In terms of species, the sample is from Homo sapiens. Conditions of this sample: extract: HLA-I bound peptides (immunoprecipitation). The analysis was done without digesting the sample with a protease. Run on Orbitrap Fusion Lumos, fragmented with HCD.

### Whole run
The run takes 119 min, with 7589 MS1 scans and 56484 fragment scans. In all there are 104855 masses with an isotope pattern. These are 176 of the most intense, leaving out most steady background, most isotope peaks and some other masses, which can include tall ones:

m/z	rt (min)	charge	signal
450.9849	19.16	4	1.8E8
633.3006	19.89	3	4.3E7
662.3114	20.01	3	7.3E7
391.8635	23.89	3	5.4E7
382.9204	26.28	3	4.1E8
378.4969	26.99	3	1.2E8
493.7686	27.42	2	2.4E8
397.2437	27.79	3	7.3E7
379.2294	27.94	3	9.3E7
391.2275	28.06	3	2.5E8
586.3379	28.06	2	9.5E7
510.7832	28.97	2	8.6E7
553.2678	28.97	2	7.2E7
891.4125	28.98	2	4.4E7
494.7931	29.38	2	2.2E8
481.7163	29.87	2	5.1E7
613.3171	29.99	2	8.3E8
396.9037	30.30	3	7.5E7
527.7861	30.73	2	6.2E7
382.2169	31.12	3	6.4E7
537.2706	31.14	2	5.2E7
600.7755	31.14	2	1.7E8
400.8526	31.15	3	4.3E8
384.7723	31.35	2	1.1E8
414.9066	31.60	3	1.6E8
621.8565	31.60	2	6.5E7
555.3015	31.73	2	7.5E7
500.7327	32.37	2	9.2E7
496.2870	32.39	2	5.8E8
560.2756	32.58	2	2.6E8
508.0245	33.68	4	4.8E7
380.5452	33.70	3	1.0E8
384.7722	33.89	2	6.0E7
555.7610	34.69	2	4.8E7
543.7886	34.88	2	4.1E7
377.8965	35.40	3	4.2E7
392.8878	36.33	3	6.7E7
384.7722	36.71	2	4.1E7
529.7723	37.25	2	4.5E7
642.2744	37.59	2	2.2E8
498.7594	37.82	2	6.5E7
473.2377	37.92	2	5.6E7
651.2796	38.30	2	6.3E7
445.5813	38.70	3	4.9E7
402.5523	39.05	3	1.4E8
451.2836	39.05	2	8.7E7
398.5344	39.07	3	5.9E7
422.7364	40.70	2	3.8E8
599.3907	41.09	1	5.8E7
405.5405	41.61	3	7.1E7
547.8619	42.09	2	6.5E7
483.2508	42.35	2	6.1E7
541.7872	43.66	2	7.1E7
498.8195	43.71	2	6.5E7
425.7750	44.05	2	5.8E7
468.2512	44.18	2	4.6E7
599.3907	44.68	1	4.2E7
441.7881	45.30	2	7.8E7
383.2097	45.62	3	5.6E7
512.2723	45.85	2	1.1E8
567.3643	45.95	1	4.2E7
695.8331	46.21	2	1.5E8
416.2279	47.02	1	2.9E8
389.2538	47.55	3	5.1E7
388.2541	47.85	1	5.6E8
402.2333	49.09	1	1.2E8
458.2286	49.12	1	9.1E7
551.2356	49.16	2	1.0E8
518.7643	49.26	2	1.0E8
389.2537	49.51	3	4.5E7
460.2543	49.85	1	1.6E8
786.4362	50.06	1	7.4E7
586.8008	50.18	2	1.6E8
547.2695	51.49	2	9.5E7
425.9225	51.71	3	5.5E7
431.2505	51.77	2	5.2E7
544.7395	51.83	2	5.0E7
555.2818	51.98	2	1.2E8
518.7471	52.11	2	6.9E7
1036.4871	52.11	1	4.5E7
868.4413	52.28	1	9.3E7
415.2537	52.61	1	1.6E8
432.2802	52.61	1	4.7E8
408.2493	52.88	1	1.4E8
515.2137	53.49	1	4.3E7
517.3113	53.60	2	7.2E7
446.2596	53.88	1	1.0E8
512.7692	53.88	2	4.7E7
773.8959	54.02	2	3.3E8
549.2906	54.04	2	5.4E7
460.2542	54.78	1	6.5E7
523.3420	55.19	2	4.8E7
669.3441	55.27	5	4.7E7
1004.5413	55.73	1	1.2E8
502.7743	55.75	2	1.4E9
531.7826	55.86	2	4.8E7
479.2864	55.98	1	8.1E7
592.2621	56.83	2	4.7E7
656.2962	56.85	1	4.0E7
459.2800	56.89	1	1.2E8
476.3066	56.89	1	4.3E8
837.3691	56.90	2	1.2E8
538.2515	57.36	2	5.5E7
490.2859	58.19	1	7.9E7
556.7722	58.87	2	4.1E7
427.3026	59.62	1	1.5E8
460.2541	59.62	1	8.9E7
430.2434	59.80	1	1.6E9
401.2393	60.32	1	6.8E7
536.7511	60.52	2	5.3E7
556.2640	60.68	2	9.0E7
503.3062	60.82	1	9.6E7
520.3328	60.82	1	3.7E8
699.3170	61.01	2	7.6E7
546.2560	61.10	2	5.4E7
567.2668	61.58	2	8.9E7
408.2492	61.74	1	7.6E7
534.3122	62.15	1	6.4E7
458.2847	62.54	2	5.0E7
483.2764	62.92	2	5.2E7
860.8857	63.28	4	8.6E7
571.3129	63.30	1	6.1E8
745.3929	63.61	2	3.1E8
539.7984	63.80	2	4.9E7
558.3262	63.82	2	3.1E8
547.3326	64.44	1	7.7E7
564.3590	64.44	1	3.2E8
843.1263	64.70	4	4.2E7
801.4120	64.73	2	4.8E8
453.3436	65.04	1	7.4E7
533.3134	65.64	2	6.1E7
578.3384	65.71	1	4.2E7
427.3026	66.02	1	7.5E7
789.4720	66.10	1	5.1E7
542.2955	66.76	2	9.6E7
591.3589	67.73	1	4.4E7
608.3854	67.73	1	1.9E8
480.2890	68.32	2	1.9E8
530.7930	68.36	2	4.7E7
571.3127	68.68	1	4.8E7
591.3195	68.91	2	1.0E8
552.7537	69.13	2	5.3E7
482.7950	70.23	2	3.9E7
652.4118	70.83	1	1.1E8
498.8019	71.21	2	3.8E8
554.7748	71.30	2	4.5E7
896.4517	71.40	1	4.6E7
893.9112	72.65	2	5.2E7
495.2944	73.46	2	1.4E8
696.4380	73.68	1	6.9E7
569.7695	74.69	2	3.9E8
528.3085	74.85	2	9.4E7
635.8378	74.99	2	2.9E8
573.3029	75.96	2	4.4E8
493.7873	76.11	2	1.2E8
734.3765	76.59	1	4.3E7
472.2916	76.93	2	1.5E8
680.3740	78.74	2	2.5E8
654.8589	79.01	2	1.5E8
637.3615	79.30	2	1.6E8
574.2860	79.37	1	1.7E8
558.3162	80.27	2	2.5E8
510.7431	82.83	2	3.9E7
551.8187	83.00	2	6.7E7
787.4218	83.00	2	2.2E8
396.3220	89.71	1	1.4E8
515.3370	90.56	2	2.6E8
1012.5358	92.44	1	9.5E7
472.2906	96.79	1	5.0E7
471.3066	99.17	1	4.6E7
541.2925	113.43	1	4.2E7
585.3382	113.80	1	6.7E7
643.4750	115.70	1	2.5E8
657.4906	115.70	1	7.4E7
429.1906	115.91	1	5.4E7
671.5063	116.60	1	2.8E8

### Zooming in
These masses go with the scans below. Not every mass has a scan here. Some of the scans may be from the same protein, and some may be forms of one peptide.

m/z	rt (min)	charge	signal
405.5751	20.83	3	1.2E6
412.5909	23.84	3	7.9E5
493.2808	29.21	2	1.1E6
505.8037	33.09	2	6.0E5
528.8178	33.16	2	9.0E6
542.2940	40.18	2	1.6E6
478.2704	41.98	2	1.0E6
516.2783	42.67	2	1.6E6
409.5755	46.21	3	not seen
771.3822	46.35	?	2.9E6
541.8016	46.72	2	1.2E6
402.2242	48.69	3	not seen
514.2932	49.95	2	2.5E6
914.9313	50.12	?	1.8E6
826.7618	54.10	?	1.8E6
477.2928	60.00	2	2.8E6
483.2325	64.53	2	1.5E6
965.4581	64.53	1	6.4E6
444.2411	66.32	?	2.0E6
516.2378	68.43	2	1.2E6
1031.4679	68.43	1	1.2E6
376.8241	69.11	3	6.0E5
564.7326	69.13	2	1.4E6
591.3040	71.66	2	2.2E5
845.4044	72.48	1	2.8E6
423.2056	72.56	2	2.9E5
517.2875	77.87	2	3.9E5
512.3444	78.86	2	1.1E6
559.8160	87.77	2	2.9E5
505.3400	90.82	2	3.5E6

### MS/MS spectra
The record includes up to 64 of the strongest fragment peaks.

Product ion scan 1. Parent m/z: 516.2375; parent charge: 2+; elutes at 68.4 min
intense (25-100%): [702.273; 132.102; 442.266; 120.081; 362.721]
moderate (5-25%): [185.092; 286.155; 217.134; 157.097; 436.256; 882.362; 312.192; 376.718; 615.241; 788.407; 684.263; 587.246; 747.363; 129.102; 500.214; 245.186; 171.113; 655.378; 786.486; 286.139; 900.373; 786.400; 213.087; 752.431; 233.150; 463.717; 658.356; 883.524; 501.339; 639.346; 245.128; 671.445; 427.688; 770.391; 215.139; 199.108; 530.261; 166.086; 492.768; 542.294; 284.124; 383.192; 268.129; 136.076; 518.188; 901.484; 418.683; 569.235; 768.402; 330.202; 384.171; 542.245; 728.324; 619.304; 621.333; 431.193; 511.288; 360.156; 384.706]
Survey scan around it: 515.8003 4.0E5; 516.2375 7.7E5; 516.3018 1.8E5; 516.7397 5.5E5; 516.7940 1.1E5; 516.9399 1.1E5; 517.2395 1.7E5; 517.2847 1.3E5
Annotated peaks: 132.102 [y1]; 233.150 [y2]; 330.202 [y3]; 185.092 [b2]; 286.139 [b3]; 587.246 [b5]; 702.273 [b6]; 900.373 [b8]; 215.139 [y2-H2O]; 312.192 [y3-H2O]; 542.245 [y5-H2O]; 728.324 [y6-H2O]; 268.129 [b3-H2O]; 569.235 [b5-H2O]; 684.263 [b6-H2O]; 882.362 [b8-H2O]; 157.097 [a2]; 500.214 [internal PTWD]; 518.188 [internal TWDD]; 615.241 [internal PTWDD]
Match: SPTWDDPTL [99%]
Probable co-eluting peptide: FPDAVKQIL, charge 2, m/z 515.80; its peaks: 245.128 [b2]; 245.186 [y2]; 360.156 [b3]; 431.193 [b4]; 501.339 [y4]; 530.261 [b5]; 658.356 [b6]; 671.445 [y6]; 883.524 [y8]

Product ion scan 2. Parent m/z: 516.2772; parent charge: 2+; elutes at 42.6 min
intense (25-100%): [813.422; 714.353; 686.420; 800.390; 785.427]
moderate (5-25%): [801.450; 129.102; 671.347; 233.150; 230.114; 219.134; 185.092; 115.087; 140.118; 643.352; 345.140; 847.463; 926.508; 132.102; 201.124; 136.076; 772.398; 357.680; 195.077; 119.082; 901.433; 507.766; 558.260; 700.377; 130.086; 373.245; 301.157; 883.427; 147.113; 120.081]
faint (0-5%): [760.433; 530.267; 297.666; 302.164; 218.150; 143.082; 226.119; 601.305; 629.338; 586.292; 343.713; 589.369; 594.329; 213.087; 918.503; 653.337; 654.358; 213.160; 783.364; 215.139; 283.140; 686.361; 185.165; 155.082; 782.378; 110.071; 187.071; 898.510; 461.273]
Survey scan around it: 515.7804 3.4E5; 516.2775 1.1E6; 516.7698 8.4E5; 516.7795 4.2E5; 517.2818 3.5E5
Annotated peaks: 219.134 [y2]; 760.433 [y7]; 847.463 [y8]; 918.503 [y9]; 185.092 [b2]; 586.292 [b6]; 714.353 [b7]; 357.680 [b7(2+)]; 813.422 [b8]; 926.508 [b9]; 201.124 [y2-H2O]; 686.361 [a7]; 785.427 [a8]; 898.510 [a9]; 507.766 [prec-NH3(2+)]
Match: (+42.01)-AASSRAQVLS [98%]
Probable co-eluting peptide: TQDPTVTRL, charge 2, m/z 515.78; its peaks: 132.102 [y1]; 230.114 [b2]; 345.140 [b3]; 589.369 [y5]; 686.420 [y6]; 801.450 [y7]

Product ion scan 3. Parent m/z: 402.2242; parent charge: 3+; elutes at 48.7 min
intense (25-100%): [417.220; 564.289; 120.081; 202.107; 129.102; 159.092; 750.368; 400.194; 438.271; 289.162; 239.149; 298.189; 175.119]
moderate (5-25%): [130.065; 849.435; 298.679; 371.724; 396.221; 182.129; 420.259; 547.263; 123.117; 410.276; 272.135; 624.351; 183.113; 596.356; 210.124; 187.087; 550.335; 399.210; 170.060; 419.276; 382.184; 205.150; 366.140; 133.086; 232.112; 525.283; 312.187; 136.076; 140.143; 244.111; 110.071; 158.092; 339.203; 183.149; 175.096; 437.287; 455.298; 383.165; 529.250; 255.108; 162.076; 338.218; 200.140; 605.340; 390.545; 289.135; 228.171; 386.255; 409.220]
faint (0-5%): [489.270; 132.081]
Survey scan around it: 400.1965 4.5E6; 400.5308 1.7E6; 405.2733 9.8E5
Annotated peaks: 175.119 [y1]; 289.162 [y2]; 417.220 [y3]; 564.289 [y4]; 750.368 [y5]; 849.435 [y6]; 489.270 [y7(2+)]; 455.298 [b4]; 158.092 [y1-NH3]; 272.135 [y2-NH3]; 399.210 [y3-H2O]; 400.194 [y3-NH3]; 547.263 [y4-NH3]; 210.124 [b2-H2O]; 338.218 [b3-H2O]; 339.203 [b3-NH3]; 437.287 [b4-H2O]; 438.271 [b4-NH3]; 624.351 [b5-NH3]; 312.187 [b5-H2O(2+)]; 200.140 [a2]; 396.221 [prec-H2O(3+)]; 228.171 [internal VK]; 120.081 [imm F]; 159.092 [imm W]
Match: QVKVWFQNR [99%]

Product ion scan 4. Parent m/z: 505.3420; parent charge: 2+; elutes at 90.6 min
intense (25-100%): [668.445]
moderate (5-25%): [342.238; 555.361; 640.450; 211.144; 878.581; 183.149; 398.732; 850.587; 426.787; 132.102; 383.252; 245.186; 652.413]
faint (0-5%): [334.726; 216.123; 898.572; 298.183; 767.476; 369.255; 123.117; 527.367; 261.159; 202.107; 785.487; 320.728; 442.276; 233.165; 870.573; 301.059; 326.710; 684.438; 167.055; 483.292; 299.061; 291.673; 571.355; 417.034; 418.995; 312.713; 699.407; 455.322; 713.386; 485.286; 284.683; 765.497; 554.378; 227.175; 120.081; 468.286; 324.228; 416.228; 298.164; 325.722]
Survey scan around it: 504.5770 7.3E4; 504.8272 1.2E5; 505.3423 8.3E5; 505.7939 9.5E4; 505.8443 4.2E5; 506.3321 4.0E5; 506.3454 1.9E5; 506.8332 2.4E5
Annotated peaks: 132.102 [y1]; 245.186 [y2]; 342.238 [y3]; 455.322 [y4]; 442.276 [b4]; 555.361 [b5]; 668.445 [b6]; 334.726 [b6(2+)]; 765.497 [b7]; 383.252 [b7(2+)]; 878.581 [b8]; 227.175 [y2-H2O]; 324.228 [y3-H2O]; 325.722 [b6-H2O(2+)]; 527.367 [a5]; 640.450 [a6]; 850.587 [a8]; 183.149 [internal LP-CO]; 211.144 [internal LP]
Match: ALRTLLPLL [60%]; else TRALLLPLL [30%]
More than one sequence is compatible with the scan.

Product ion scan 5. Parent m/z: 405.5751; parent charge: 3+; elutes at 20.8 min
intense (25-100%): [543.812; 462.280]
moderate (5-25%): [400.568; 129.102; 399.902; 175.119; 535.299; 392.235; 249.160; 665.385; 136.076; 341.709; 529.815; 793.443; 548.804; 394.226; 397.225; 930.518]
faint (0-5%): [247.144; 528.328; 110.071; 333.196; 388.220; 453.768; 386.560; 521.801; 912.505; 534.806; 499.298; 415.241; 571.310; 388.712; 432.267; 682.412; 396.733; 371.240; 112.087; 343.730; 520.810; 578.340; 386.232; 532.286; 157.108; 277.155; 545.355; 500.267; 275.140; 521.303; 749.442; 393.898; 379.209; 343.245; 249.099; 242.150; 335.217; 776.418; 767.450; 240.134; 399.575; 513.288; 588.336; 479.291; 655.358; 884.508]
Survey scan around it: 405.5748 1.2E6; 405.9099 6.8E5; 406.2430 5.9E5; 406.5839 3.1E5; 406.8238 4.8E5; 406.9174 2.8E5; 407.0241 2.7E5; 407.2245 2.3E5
Annotated peaks: 175.119 [y1]; 432.267 [y3]; 545.355 [y4]; 682.412 [y5]; 341.709 [y5(2+)]; 462.280 [y7(2+)]; 543.812 [y8(2+)]; 392.235 [b6(2+)]; 884.508 [b7]; 520.810 [b8(2+)]; 157.108 [y1-H2O]; 415.241 [y3-NH3]; 528.328 [y4-NH3]; 665.385 [y5-NH3]; 333.196 [y5-NH3(2+)]; 793.443 [y6-NH3]; 396.733 [y6-H2O(2+)]; 397.225 [y6-NH3(2+)]; 453.768 [y7-NH3(2+)]; 534.806 [y8-H2O(2+)]; 535.299 [y8-NH3(2+)]; 275.140 [b2-NH3]; 388.220 [b3-NH3]; 399.575 [prec-H2O(3+)]; 399.902 [prec-NH3(3+)]; 242.150 [internal IQ]; 249.160 [internal YI-CO]; 277.155 [internal YI]; 371.240 [internal LTR]; 379.209 [internal IQH]; 110.071 [imm H]; 112.087 [imm R-NH3]; 136.076 [imm Y]
Match: KYIQHLTRR [99%]

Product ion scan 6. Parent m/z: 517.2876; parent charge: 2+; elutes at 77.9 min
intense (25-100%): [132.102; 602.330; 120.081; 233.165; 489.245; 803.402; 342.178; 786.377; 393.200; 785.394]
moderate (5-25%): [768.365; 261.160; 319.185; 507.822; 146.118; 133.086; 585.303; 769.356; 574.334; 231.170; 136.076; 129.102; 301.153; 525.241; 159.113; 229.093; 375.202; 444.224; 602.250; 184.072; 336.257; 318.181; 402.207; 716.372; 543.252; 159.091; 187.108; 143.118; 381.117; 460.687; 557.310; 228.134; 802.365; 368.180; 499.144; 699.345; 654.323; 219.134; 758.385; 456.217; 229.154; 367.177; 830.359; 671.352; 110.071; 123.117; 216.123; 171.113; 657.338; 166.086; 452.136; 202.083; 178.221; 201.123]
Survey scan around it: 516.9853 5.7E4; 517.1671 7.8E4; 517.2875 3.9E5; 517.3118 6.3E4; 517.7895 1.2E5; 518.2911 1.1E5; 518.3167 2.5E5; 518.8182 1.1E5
Annotated peaks: 132.102 [y1]; 231.170 [y2]; 261.160 [b2]; 375.202 [b3]; 489.245 [b4]; 602.330 [b5]; 716.372 [b6]; 803.402 [b7]; 585.303 [b5-NH3]; 699.345 [b6-NH3]; 785.394 [b7-H2O]; 786.377 [b7-NH3]; 233.165 [a2]; 574.334 [a5]; 159.113 [internal SV-CO]; 184.072 [internal NS-H2O]; 187.108 [internal SV]; 202.083 [internal NS]; 228.134 [internal IN]; 229.093 [internal NN]; 301.153 [internal NSV]; 342.178 [internal INN]; 456.217 [internal NNIN]; 120.081 [imm F]
Match: FINNINSVL [99%]

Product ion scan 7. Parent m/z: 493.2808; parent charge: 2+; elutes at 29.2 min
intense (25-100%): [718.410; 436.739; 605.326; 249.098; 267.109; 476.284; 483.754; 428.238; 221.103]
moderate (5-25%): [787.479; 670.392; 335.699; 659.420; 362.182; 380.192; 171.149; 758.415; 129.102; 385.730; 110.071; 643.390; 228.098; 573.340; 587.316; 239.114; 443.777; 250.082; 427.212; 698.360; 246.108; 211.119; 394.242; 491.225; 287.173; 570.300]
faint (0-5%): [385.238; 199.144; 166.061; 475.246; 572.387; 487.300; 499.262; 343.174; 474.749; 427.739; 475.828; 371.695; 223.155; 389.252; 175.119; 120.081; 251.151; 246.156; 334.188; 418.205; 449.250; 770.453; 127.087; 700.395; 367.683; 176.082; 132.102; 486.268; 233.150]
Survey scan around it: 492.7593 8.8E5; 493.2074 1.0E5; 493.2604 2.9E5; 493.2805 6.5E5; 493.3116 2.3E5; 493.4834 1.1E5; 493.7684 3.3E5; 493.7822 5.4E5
Annotated peaks: 132.102 [y1]; 487.300 [y4]; 643.390 [y6]; 758.415 [y7]; 343.174 [b3]; 499.262 [b5]; 570.300 [b6]; 698.360 [b7]; 427.739 [b8(2+)]; 449.250 [y8-NH3(2+)]; 211.119 [b2-NH3]
Match: ARDGVAQRL [90%]
Probable co-eluting peptide: EHIESRTL, charge 2, m/z 492.76; its peaks: 233.150 [y2]; 267.109 [b2]; 380.192 [b3]; 389.252 [y3]; 476.284 [y4]; 605.326 [y5]; 718.410 [y6]

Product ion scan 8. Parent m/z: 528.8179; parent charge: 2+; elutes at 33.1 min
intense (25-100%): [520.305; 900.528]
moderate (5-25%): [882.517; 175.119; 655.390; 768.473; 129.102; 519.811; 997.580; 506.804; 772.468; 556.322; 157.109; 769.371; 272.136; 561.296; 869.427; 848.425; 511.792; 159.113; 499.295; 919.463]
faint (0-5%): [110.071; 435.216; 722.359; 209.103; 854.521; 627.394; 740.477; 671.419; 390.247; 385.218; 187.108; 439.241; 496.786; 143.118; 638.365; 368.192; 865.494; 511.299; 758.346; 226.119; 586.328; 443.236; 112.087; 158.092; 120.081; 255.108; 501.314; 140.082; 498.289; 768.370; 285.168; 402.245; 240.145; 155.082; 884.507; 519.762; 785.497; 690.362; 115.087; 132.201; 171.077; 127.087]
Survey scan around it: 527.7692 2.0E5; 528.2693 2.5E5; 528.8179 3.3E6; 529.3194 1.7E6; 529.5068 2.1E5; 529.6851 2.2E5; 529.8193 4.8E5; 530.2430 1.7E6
Annotated peaks: 175.119 [y1]; 402.245 [y3]; 501.314 [y4]; 671.419 [y6]; 772.468 [y7]; 900.528 [y8]; 285.168 [b2]; 443.236 [b4]; 556.322 [b5]; 655.390 [b6]; 768.473 [b7]; 882.517 [b8]; 157.109 [y1-H2O]; 158.092 [y1-NH3]; 272.136 [y2-NH3]; 385.218 [y3-NH3]; 638.365 [b6-NH3]; 865.494 [b8-NH3]; 627.394 [a6]; 740.477 [a7]; 854.521 [a8]; 519.811 [prec-H2O(2+)]; 520.305 [prec-NH3(2+)]; 112.087 [imm R-NH3]
Match: RQTGIVLNR [99%]

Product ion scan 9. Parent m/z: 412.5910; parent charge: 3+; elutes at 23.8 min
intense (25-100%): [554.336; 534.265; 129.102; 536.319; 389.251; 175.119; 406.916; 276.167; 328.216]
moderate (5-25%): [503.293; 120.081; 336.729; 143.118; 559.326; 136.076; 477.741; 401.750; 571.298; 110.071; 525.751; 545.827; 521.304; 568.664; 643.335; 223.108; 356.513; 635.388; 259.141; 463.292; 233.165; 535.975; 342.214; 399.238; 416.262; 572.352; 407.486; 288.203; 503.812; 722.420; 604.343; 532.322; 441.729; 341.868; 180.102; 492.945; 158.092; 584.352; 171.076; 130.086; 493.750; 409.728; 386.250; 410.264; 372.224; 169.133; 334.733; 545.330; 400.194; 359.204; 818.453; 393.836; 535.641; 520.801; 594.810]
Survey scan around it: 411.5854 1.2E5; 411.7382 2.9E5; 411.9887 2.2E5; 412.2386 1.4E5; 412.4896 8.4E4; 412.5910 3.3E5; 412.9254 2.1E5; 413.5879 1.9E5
Annotated peaks: 175.119 [y1]; 276.167 [y2]; 389.251 [y3]; 536.319 [y4]; 635.388 [y5]; 722.420 [y6]; 503.812 [y8(2+)]; 554.336 [y9(2+)]; 386.250 [b3]; 158.092 [y1-NH3]; 259.141 [y2-NH3]; 372.224 [y3-NH3]; 545.330 [y9-H2O(2+)]; 545.827 [y9-NH3(2+)]; 584.352 [b5-NH3]; 342.214 [b6-NH3(2+)]; 406.916 [prec-NH3(3+)]; 120.081 [imm F]
Match: KTRKSVFITR [99%]

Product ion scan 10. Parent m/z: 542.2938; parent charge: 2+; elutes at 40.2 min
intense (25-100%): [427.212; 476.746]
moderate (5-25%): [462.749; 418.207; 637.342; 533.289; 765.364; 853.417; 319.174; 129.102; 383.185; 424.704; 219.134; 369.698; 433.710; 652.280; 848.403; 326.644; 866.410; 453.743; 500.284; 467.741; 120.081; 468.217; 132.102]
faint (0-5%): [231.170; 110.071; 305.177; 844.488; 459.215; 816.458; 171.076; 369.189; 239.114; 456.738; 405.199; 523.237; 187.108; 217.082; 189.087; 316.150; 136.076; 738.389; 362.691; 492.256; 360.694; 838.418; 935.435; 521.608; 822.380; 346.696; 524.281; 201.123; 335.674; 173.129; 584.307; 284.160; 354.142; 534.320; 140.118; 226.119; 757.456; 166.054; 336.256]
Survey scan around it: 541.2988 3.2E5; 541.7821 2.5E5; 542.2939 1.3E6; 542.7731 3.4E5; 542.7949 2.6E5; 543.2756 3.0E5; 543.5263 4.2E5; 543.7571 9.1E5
Annotated peaks: 132.102 [y1]; 231.170 [y2]; 584.307 [y5]; 500.284 [b4]; 637.342 [b5]; 319.174 [b5(2+)]; 738.389 [b6]; 369.698 [b6(2+)]; 853.417 [b7]; 427.212 [b7(2+)]; 476.746 [b8(2+)]; 369.189 [b3-H2O]; 360.694 [b6-H2O(2+)]; 418.207 [b7-H2O(2+)]; 467.741 [b8-H2O(2+)]; 533.289 [prec-H2O(2+)]; 189.087 [internal TD-CO]; 217.082 [internal TD]; 239.114 [internal HT]; 316.150 [internal TDV]; 354.142 [internal HTD]; 110.071 [imm H]
Match: ERTIHTDVL [99%]

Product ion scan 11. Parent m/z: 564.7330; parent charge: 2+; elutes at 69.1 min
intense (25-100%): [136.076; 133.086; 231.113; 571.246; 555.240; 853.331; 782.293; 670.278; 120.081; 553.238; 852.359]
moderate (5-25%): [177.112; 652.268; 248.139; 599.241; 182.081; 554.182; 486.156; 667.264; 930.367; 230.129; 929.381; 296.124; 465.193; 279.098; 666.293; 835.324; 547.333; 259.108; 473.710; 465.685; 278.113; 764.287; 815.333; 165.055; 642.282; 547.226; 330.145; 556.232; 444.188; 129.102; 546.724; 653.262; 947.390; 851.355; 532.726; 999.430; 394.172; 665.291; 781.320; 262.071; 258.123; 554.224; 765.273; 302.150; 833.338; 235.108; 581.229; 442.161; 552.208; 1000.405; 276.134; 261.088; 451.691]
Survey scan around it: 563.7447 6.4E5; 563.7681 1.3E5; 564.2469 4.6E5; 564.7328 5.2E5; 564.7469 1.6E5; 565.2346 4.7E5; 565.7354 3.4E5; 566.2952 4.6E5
Annotated peaks: 182.081 [y1]; 296.124 [y2]; 556.232 [b5]; 670.278 [b6]; 833.338 [b7]; 947.390 [b8]; 278.113 [y2-H2O]; 279.098 [y2-NH3]; 442.161 [y3-NH3]; 652.268 [b6-H2O]; 653.262 [b6-NH3]; 815.333 [b7-H2O]; 929.381 [b8-H2O]; 930.367 [b8-NH3]; 642.282 [a6]; 136.076 [imm Y]
Match: NQPSENYNY [85%]

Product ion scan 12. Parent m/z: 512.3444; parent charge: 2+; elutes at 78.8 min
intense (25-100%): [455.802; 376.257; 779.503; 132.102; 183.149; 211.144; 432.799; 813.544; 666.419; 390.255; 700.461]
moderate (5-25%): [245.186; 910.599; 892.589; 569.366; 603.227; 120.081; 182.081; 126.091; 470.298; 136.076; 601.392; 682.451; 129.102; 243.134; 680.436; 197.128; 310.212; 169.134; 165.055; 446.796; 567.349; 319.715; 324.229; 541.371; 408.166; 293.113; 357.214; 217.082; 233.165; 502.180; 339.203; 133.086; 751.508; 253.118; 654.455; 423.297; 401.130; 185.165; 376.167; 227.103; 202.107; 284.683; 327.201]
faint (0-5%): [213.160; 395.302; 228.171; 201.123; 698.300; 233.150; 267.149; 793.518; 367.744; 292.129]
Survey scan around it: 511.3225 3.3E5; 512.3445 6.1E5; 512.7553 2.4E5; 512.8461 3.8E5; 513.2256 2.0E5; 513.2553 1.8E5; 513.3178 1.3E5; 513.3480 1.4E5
Annotated peaks: 132.102 [y1]; 245.186 [y2]; 601.392 [y5]; 700.461 [y6]; 813.544 [y7]; 910.599 [y8]; 455.802 [y8(2+)]; 211.144 [b2]; 324.229 [b3]; 423.297 [b4]; 680.436 [b6]; 779.503 [b7]; 390.255 [b7(2+)]; 892.589 [b8]; 446.796 [b8(2+)]; 682.451 [y6-H2O]; 183.149 [a2]; 395.302 [a4]; 751.508 [a7]; 185.165 [internal LV-CO]; 213.160 [internal LV]; 228.171 [internal VK]; 310.212 [internal PLV]; 339.203 [internal VKE-H2O]; 357.214 [internal VKE]; 470.298 [internal LVKE]; 567.349 [internal PLVKE]; 666.419 [internal PLVKEV]
Match: LPLVKEVLL [99%]

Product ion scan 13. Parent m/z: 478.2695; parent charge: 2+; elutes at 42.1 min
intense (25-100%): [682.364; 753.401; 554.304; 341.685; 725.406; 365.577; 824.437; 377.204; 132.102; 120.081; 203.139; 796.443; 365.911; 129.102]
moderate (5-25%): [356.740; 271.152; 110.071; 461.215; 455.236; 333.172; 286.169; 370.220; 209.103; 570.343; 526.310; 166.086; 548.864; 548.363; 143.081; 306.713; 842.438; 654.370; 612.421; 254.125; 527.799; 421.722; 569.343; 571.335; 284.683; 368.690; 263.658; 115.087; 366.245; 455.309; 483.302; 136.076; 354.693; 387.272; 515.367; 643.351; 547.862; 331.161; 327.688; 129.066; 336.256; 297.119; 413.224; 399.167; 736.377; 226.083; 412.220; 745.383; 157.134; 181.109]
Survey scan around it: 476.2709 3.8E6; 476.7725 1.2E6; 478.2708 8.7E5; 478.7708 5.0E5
Annotated peaks: 132.102 [y1]; 203.139 [y2]; 271.152 [b2]; 455.236 [b4]; 554.304 [b5]; 682.364 [b6]; 341.685 [b6(2+)]; 753.401 [b7]; 377.204 [b7(2+)]; 824.437 [b8]; 254.125 [b2-NH3]; 333.172 [b6-NH3(2+)]; 736.377 [b7-NH3]; 368.690 [b7-NH3(2+)]; 526.310 [a5]; 654.370 [a6]; 725.406 [a7]; 796.443 [a8]; 115.087 [internal AA-CO]; 143.081 [internal AA]; 412.220 [internal PSVQ]
Match: NRPSVQAAL [99%]

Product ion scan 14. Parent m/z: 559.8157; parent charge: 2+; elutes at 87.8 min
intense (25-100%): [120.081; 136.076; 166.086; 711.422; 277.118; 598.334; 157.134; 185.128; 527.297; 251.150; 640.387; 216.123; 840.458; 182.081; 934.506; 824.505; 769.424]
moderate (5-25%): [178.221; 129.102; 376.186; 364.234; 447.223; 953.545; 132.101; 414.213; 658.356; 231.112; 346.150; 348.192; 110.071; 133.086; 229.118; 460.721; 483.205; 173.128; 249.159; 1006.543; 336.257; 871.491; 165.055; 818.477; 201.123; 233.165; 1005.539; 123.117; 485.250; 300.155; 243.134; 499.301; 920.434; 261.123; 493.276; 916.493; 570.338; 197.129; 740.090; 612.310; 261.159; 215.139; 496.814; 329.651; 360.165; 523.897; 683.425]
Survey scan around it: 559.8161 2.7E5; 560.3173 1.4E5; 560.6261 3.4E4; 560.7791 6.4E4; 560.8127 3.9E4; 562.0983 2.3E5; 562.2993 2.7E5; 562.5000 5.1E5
Annotated peaks: 166.086 [y1]; 658.356 [y5]; 934.506 [y7]; 1005.539 [y8]; 185.128 [b2]; 348.192 [b3]; 598.334 [b5]; 711.422 [b6]; 824.505 [b7]; 953.545 [b8]; 277.118 [y2-H2O]; 916.493 [y7-H2O]; 157.134 [a2]; 570.338 [a5]; 683.425 [a6]; 215.139 [internal IE-CO]; 243.134 [internal IE]; 251.150 [internal IH]; 364.234 [internal IHL]; 414.213 [internal YIH]; 485.250 [internal AYIH]; 493.276 [internal HLIE]; 527.297 [internal YIHL]; 110.071 [imm H]; 120.081 [imm F]; 136.076 [imm Y]; 1006.543 [y8 iso1]
Match: LAYIHLIEF [99%]

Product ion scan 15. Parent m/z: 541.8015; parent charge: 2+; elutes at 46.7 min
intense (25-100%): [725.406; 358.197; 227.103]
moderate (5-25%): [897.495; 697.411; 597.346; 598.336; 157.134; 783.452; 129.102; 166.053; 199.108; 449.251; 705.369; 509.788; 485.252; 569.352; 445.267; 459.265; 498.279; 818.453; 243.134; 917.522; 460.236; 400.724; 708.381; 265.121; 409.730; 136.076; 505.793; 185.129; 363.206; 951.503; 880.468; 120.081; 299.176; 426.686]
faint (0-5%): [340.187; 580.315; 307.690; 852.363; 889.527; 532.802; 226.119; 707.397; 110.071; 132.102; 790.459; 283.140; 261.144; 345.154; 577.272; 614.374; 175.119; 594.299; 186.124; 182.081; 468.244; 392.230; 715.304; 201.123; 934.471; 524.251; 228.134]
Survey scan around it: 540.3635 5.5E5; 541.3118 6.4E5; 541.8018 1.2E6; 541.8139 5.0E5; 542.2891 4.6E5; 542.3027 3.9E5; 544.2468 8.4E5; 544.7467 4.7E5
Annotated peaks: 132.102 [y1]; 261.144 [y2]; 358.197 [y3]; 498.279 [b4]; 597.346 [b5]; 299.176 [b5(2+)]; 725.406 [b6]; 363.206 [b6(2+)]; 951.503 [b8]; 243.134 [y2-H2O]; 340.187 [y3-H2O]; 468.244 [y4-H2O]; 580.315 [b5-NH3]; 707.397 [b6-H2O]; 708.381 [b6-NH3]; 934.471 [b8-NH3]; 569.352 [a5]; 697.411 [a6]
Match: QRVNVQPEL [99%]

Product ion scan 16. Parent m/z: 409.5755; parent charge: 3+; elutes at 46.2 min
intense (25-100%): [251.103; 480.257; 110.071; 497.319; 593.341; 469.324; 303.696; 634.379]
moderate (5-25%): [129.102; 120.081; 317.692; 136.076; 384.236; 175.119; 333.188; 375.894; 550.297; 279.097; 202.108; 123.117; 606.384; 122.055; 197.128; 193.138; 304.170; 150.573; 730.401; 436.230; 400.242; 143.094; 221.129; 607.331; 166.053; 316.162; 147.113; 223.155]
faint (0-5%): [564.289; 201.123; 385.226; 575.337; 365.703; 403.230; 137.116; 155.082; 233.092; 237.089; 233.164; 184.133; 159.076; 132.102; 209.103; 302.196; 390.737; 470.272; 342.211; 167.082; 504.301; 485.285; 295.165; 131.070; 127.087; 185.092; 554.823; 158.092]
Annotated peaks: 175.119 [y1]; 333.188 [y3]; 480.257 [y4]; 593.341 [y5]; 730.401 [y6]; 365.703 [y6(2+)]; 384.236 [b3]; 497.319 [b4]; 634.379 [b5]; 317.692 [b5(2+)]; 158.092 [y1-NH3]; 316.162 [y3-NH3]; 120.081 [b2-NH3(2+)]; 469.324 [a4]; 606.384 [a5]; 159.076 [internal TG]; 110.071 [imm H]
Match: RVQLHIFTGR [99%]

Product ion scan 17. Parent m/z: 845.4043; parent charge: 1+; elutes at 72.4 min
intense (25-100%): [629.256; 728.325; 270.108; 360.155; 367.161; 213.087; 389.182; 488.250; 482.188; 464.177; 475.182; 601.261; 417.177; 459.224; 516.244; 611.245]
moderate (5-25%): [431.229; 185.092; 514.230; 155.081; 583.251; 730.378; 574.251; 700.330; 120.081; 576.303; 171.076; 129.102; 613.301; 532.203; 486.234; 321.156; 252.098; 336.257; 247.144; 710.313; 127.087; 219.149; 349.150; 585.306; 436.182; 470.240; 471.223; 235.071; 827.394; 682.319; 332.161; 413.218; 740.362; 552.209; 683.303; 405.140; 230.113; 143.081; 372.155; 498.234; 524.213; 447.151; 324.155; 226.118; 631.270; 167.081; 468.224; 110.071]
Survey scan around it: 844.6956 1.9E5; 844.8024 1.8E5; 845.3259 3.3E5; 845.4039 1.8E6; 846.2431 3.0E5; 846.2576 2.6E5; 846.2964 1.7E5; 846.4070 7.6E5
Annotated peaks: 576.303 [y5]; 730.378 [y7]; 213.087 [b2]; 270.108 [b3]; 367.161 [b4]; 482.188 [b5]; 629.256 [b6]; 728.325 [b7]; 349.150 [b4-H2O]; 464.177 [b5-H2O]; 611.245 [b6-H2O]; 710.313 [b7-H2O]; 185.092 [a2]; 601.261 [a6]; 700.330 [a7]; 827.394 [prec-H2O]; 127.087 [internal PG-CO]; 155.081 [internal PG]; 219.149 [internal FV-CO]; 247.144 [internal FV]; 360.155 [internal PDF]; 417.177 [internal GPDF]; 459.224 [internal PDFV]; 514.230 [internal PGPDF]; 613.301 [internal PGPDFV]; 120.081 [imm F]
Match: DPGPDFVV [99%]

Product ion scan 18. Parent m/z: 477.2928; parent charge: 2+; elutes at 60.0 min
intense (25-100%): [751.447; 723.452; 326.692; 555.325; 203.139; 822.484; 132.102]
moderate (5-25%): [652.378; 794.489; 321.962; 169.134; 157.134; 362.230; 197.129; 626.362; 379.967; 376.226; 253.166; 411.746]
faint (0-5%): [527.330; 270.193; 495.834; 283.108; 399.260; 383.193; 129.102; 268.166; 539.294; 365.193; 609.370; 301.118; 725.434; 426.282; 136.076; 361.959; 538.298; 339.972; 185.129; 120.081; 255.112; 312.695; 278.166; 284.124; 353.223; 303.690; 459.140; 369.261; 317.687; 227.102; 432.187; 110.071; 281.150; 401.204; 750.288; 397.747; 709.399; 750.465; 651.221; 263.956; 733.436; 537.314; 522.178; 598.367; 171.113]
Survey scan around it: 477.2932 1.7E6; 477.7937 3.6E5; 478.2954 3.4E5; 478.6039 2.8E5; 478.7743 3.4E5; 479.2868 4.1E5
Annotated peaks: 132.102 [y1]; 203.139 [y2]; 399.260 [y4]; 270.193 [b2]; 369.261 [b3]; 426.282 [b4]; 555.325 [b5]; 278.166 [b5(2+)]; 652.378 [b6]; 326.692 [b6(2+)]; 751.447 [b7]; 376.226 [b7(2+)]; 822.484 [b8]; 411.746 [b8(2+)]; 185.129 [y2-H2O]; 253.166 [b2-NH3]; 537.314 [b5-H2O]; 538.298 [b5-NH3]; 317.687 [b6-H2O(2+)]; 733.436 [b7-H2O]; 527.330 [a5]; 723.452 [a7]; 794.489 [a8]; 169.134 [internal PV-CO]; 171.113 [internal VA]; 197.129 [internal PV]; 227.102 [internal EP]; 268.166 [internal PVA]; 284.124 [internal GEP]; 383.193 [internal VGEP]
Match: LRVGEPVAL [95%]

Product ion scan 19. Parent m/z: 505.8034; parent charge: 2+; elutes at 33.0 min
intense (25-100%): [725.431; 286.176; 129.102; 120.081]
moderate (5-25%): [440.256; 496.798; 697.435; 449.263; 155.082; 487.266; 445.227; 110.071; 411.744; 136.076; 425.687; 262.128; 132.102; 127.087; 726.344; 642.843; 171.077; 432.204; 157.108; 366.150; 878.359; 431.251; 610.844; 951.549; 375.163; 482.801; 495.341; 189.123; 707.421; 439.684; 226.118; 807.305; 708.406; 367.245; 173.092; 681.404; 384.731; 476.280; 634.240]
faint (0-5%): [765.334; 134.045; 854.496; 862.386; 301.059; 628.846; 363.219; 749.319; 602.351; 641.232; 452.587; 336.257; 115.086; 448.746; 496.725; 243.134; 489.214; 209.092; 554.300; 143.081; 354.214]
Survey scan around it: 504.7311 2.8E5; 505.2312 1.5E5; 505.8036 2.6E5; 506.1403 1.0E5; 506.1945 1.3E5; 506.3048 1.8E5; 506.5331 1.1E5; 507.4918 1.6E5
Annotated peaks: 132.102 [y1]; 189.123 [y2]; 286.176 [y3]; 854.496 [y8]; 367.245 [b3]; 495.341 [b4]; 725.431 [b6]; 363.219 [b6(2+)]; 411.744 [b7(2+)]; 440.256 [b8(2+)]; 707.421 [b6-H2O]; 708.406 [b6-NH3]; 354.214 [b6-H2O(2+)]; 431.251 [b8-H2O(2+)]; 697.435 [a6]; 496.798 [prec-H2O(2+)]; 127.087 [internal PG-CO]; 155.082 [internal PG]
Match: RPIKTEPGL [99%]

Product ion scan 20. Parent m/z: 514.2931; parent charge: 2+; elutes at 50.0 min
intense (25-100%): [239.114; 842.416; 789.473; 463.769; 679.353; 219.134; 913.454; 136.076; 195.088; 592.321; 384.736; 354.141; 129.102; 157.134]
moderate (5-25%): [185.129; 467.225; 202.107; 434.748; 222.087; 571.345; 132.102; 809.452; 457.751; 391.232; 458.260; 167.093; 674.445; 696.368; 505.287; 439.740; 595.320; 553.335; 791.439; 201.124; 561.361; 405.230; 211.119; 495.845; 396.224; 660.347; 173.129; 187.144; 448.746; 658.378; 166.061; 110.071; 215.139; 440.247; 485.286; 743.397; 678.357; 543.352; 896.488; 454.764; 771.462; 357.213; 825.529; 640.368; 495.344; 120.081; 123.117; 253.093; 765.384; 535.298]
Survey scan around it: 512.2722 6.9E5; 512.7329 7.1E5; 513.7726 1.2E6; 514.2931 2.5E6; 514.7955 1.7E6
Annotated peaks: 132.102 [y1]; 219.134 [y2]; 561.361 [y5]; 674.445 [y6]; 789.473 [y7]; 463.769 [y8(2+)]; 239.114 [b2]; 354.141 [b3]; 467.225 [b4]; 595.320 [b5]; 696.368 [b6]; 809.452 [b7]; 405.230 [b7(2+)]; 896.488 [b8]; 448.746 [b8(2+)]; 201.124 [y2-H2O]; 543.352 [y5-H2O]; 771.462 [y7-H2O]; 454.764 [y8-H2O(2+)]; 678.357 [b6-H2O]; 791.439 [b7-H2O]; 396.224 [b7-H2O(2+)]; 439.740 [b8-H2O(2+)]; 211.119 [a2]; 505.287 [prec-H2O(2+)]; 187.144 [internal TL-CO]; 215.139 [internal TL]; 253.093 [internal HD]; 357.213 [internal DLK]; 458.260 [internal DLKT]; 110.071 [imm H]
Match: THDLKTLSL [99%]

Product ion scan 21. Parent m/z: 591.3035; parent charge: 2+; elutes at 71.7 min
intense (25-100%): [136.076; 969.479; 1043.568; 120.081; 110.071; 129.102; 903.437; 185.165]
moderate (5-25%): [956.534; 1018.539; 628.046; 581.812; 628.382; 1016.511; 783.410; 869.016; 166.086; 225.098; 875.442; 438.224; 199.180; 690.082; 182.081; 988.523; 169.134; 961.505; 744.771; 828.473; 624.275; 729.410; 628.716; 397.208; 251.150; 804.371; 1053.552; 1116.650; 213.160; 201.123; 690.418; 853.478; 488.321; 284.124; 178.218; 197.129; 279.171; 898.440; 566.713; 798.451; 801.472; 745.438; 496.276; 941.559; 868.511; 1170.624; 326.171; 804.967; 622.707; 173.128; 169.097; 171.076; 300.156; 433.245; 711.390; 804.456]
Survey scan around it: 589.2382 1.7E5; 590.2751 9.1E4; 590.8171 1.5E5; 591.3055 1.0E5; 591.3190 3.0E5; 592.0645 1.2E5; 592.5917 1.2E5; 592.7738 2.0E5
Annotated peaks: 166.086 [y1]; 279.171 [y2]; 798.451 [y6]; 961.505 [y7]; 1018.539 [y8]; 804.371 [b6]; 903.437 [b7]; 1016.511 [b8]; 875.442 [a7]; 988.523 [a8]; 120.081 [imm F]; 136.076 [imm Y]
Match: YGYYRTVIF [99%]
Probable co-eluting peptide: HSQVFLFFR, charge 2, m/z 590.82; its peaks: 225.098 [b2]; 729.410 [y5]; 828.473 [y6]; 956.534 [y7]; 1043.568 [y8]

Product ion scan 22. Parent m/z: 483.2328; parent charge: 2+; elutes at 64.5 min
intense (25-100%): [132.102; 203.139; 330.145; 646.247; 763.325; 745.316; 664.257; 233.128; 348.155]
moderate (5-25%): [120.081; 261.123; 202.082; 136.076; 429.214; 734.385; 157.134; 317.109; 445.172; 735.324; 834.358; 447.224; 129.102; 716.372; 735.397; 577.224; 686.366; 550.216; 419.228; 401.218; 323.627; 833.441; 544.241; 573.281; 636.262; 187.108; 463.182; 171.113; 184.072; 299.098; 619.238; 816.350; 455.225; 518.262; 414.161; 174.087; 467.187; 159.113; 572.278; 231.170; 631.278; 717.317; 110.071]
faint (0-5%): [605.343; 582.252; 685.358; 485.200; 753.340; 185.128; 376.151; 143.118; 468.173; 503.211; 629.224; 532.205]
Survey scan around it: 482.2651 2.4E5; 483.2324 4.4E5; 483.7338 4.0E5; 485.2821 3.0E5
Annotated peaks: 132.102 [y1]; 203.139 [y2]; 202.082 [b2]; 317.109 [b3]; 414.161 [b4]; 577.224 [b5]; 664.257 [b6]; 763.325 [b7]; 834.358 [b8]; 185.128 [y2-H2O]; 184.072 [b2-H2O]; 299.098 [b3-H2O]; 646.247 [b6-H2O]; 745.316 [b7-H2O]; 816.350 [b8-H2O]; 174.087 [a2]; 636.262 [a6]; 143.118 [internal VA-CO]; 159.113 [internal SV-CO]; 171.113 [internal VA]; 187.108 [internal SV]; 233.128 [internal PY-CO]; 261.123 [internal PY]; 330.145 [internal PYS-H2O]; 348.155 [internal PYS]; 376.151 [internal DPY]; 447.224 [internal PYSV]; 463.182 [internal SDPY]; 518.262 [internal PYSVA]; 136.076 [imm Y]
Match: NSDPYSVAL [99%]

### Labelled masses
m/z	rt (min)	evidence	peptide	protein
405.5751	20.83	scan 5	KYIQHLTRR	EIF2AK1
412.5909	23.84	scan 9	KTRKSVFITR	MCM3AP
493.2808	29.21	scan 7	ARDGVAQRL	IFI35
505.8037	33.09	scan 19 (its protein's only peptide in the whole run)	RPIKTEPGL	GATA4 (rests on one peptide)
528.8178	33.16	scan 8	RQTGIVLNR	SF3B2
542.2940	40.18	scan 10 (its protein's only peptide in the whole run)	ERTIHTDVL	DHX8 (or a close relative) (rests on one peptide)
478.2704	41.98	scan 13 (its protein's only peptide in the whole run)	NRPSVQAAL	CHTOP (rests on one peptide)
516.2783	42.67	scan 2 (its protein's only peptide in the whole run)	(+42.01)-AASSRAQVLS	LYRM4 (rests on one peptide)
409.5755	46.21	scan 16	RVQLHIFTGR	ZFC3H1
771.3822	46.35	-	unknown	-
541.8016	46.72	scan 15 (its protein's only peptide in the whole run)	QRVNVQPEL	RABGGTB (rests on one peptide)
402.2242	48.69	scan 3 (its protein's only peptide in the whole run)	QVKVWFQNR	NKX6-1 (or a close relative) (rests on one peptide)
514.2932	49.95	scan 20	THDLKTLSL	CPSF1
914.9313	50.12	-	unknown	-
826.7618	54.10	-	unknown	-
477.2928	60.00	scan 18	LRVGEPVAL	SF3B2
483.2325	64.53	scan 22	NSDPYSVAL	CYBB
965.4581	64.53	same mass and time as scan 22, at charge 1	NSDPYSVAL	CYBB
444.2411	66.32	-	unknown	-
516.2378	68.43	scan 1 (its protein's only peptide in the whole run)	SPTWDDPTL	GPRC5C (rests on one peptide)
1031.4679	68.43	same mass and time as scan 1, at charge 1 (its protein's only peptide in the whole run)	SPTWDDPTL	GPRC5C (rests on one peptide)
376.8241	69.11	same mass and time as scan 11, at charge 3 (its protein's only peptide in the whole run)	NQPSENYNY	TM6SF1 (rests on one peptide)
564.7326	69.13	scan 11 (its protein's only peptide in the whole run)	NQPSENYNY	TM6SF1 (rests on one peptide)
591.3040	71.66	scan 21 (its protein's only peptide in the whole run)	YGYYRTVIF	SLC37A4 (rests on one peptide)
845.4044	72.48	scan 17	DPGPDFVV	ATRX
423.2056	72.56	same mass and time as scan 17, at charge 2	DPGPDFVV	ATRX
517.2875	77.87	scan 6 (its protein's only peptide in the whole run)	FINNINSVL	NSMCE1 (rests on one peptide)
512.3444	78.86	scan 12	LPLVKEVLL	CPSF1
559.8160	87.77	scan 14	LAYIHLIEF	ZFC3H1
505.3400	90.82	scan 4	ALRTLLPLL (uncertain)	-

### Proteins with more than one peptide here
- Scans 8 and 18: 2 peptides of Splicing factor 3B subunit 2 (SF3B2, Q13435). These scans cover residues 59-67 and 133-141 of its 895 residues.
- Scans 12 and 20: 2 peptides of Cleavage and polyadenylation specificity factor subunit 1 (CPSF1, Q10570). These scans cover residues 112-120 and 843-851 of its 1443 residues.
- Scans 14 and 16: 2 peptides of Zinc finger C3H1 domain-containing protein (ZFC3H1, O60293). These scans cover residues 1484-1493 and 1527-1535 of its 1989 residues.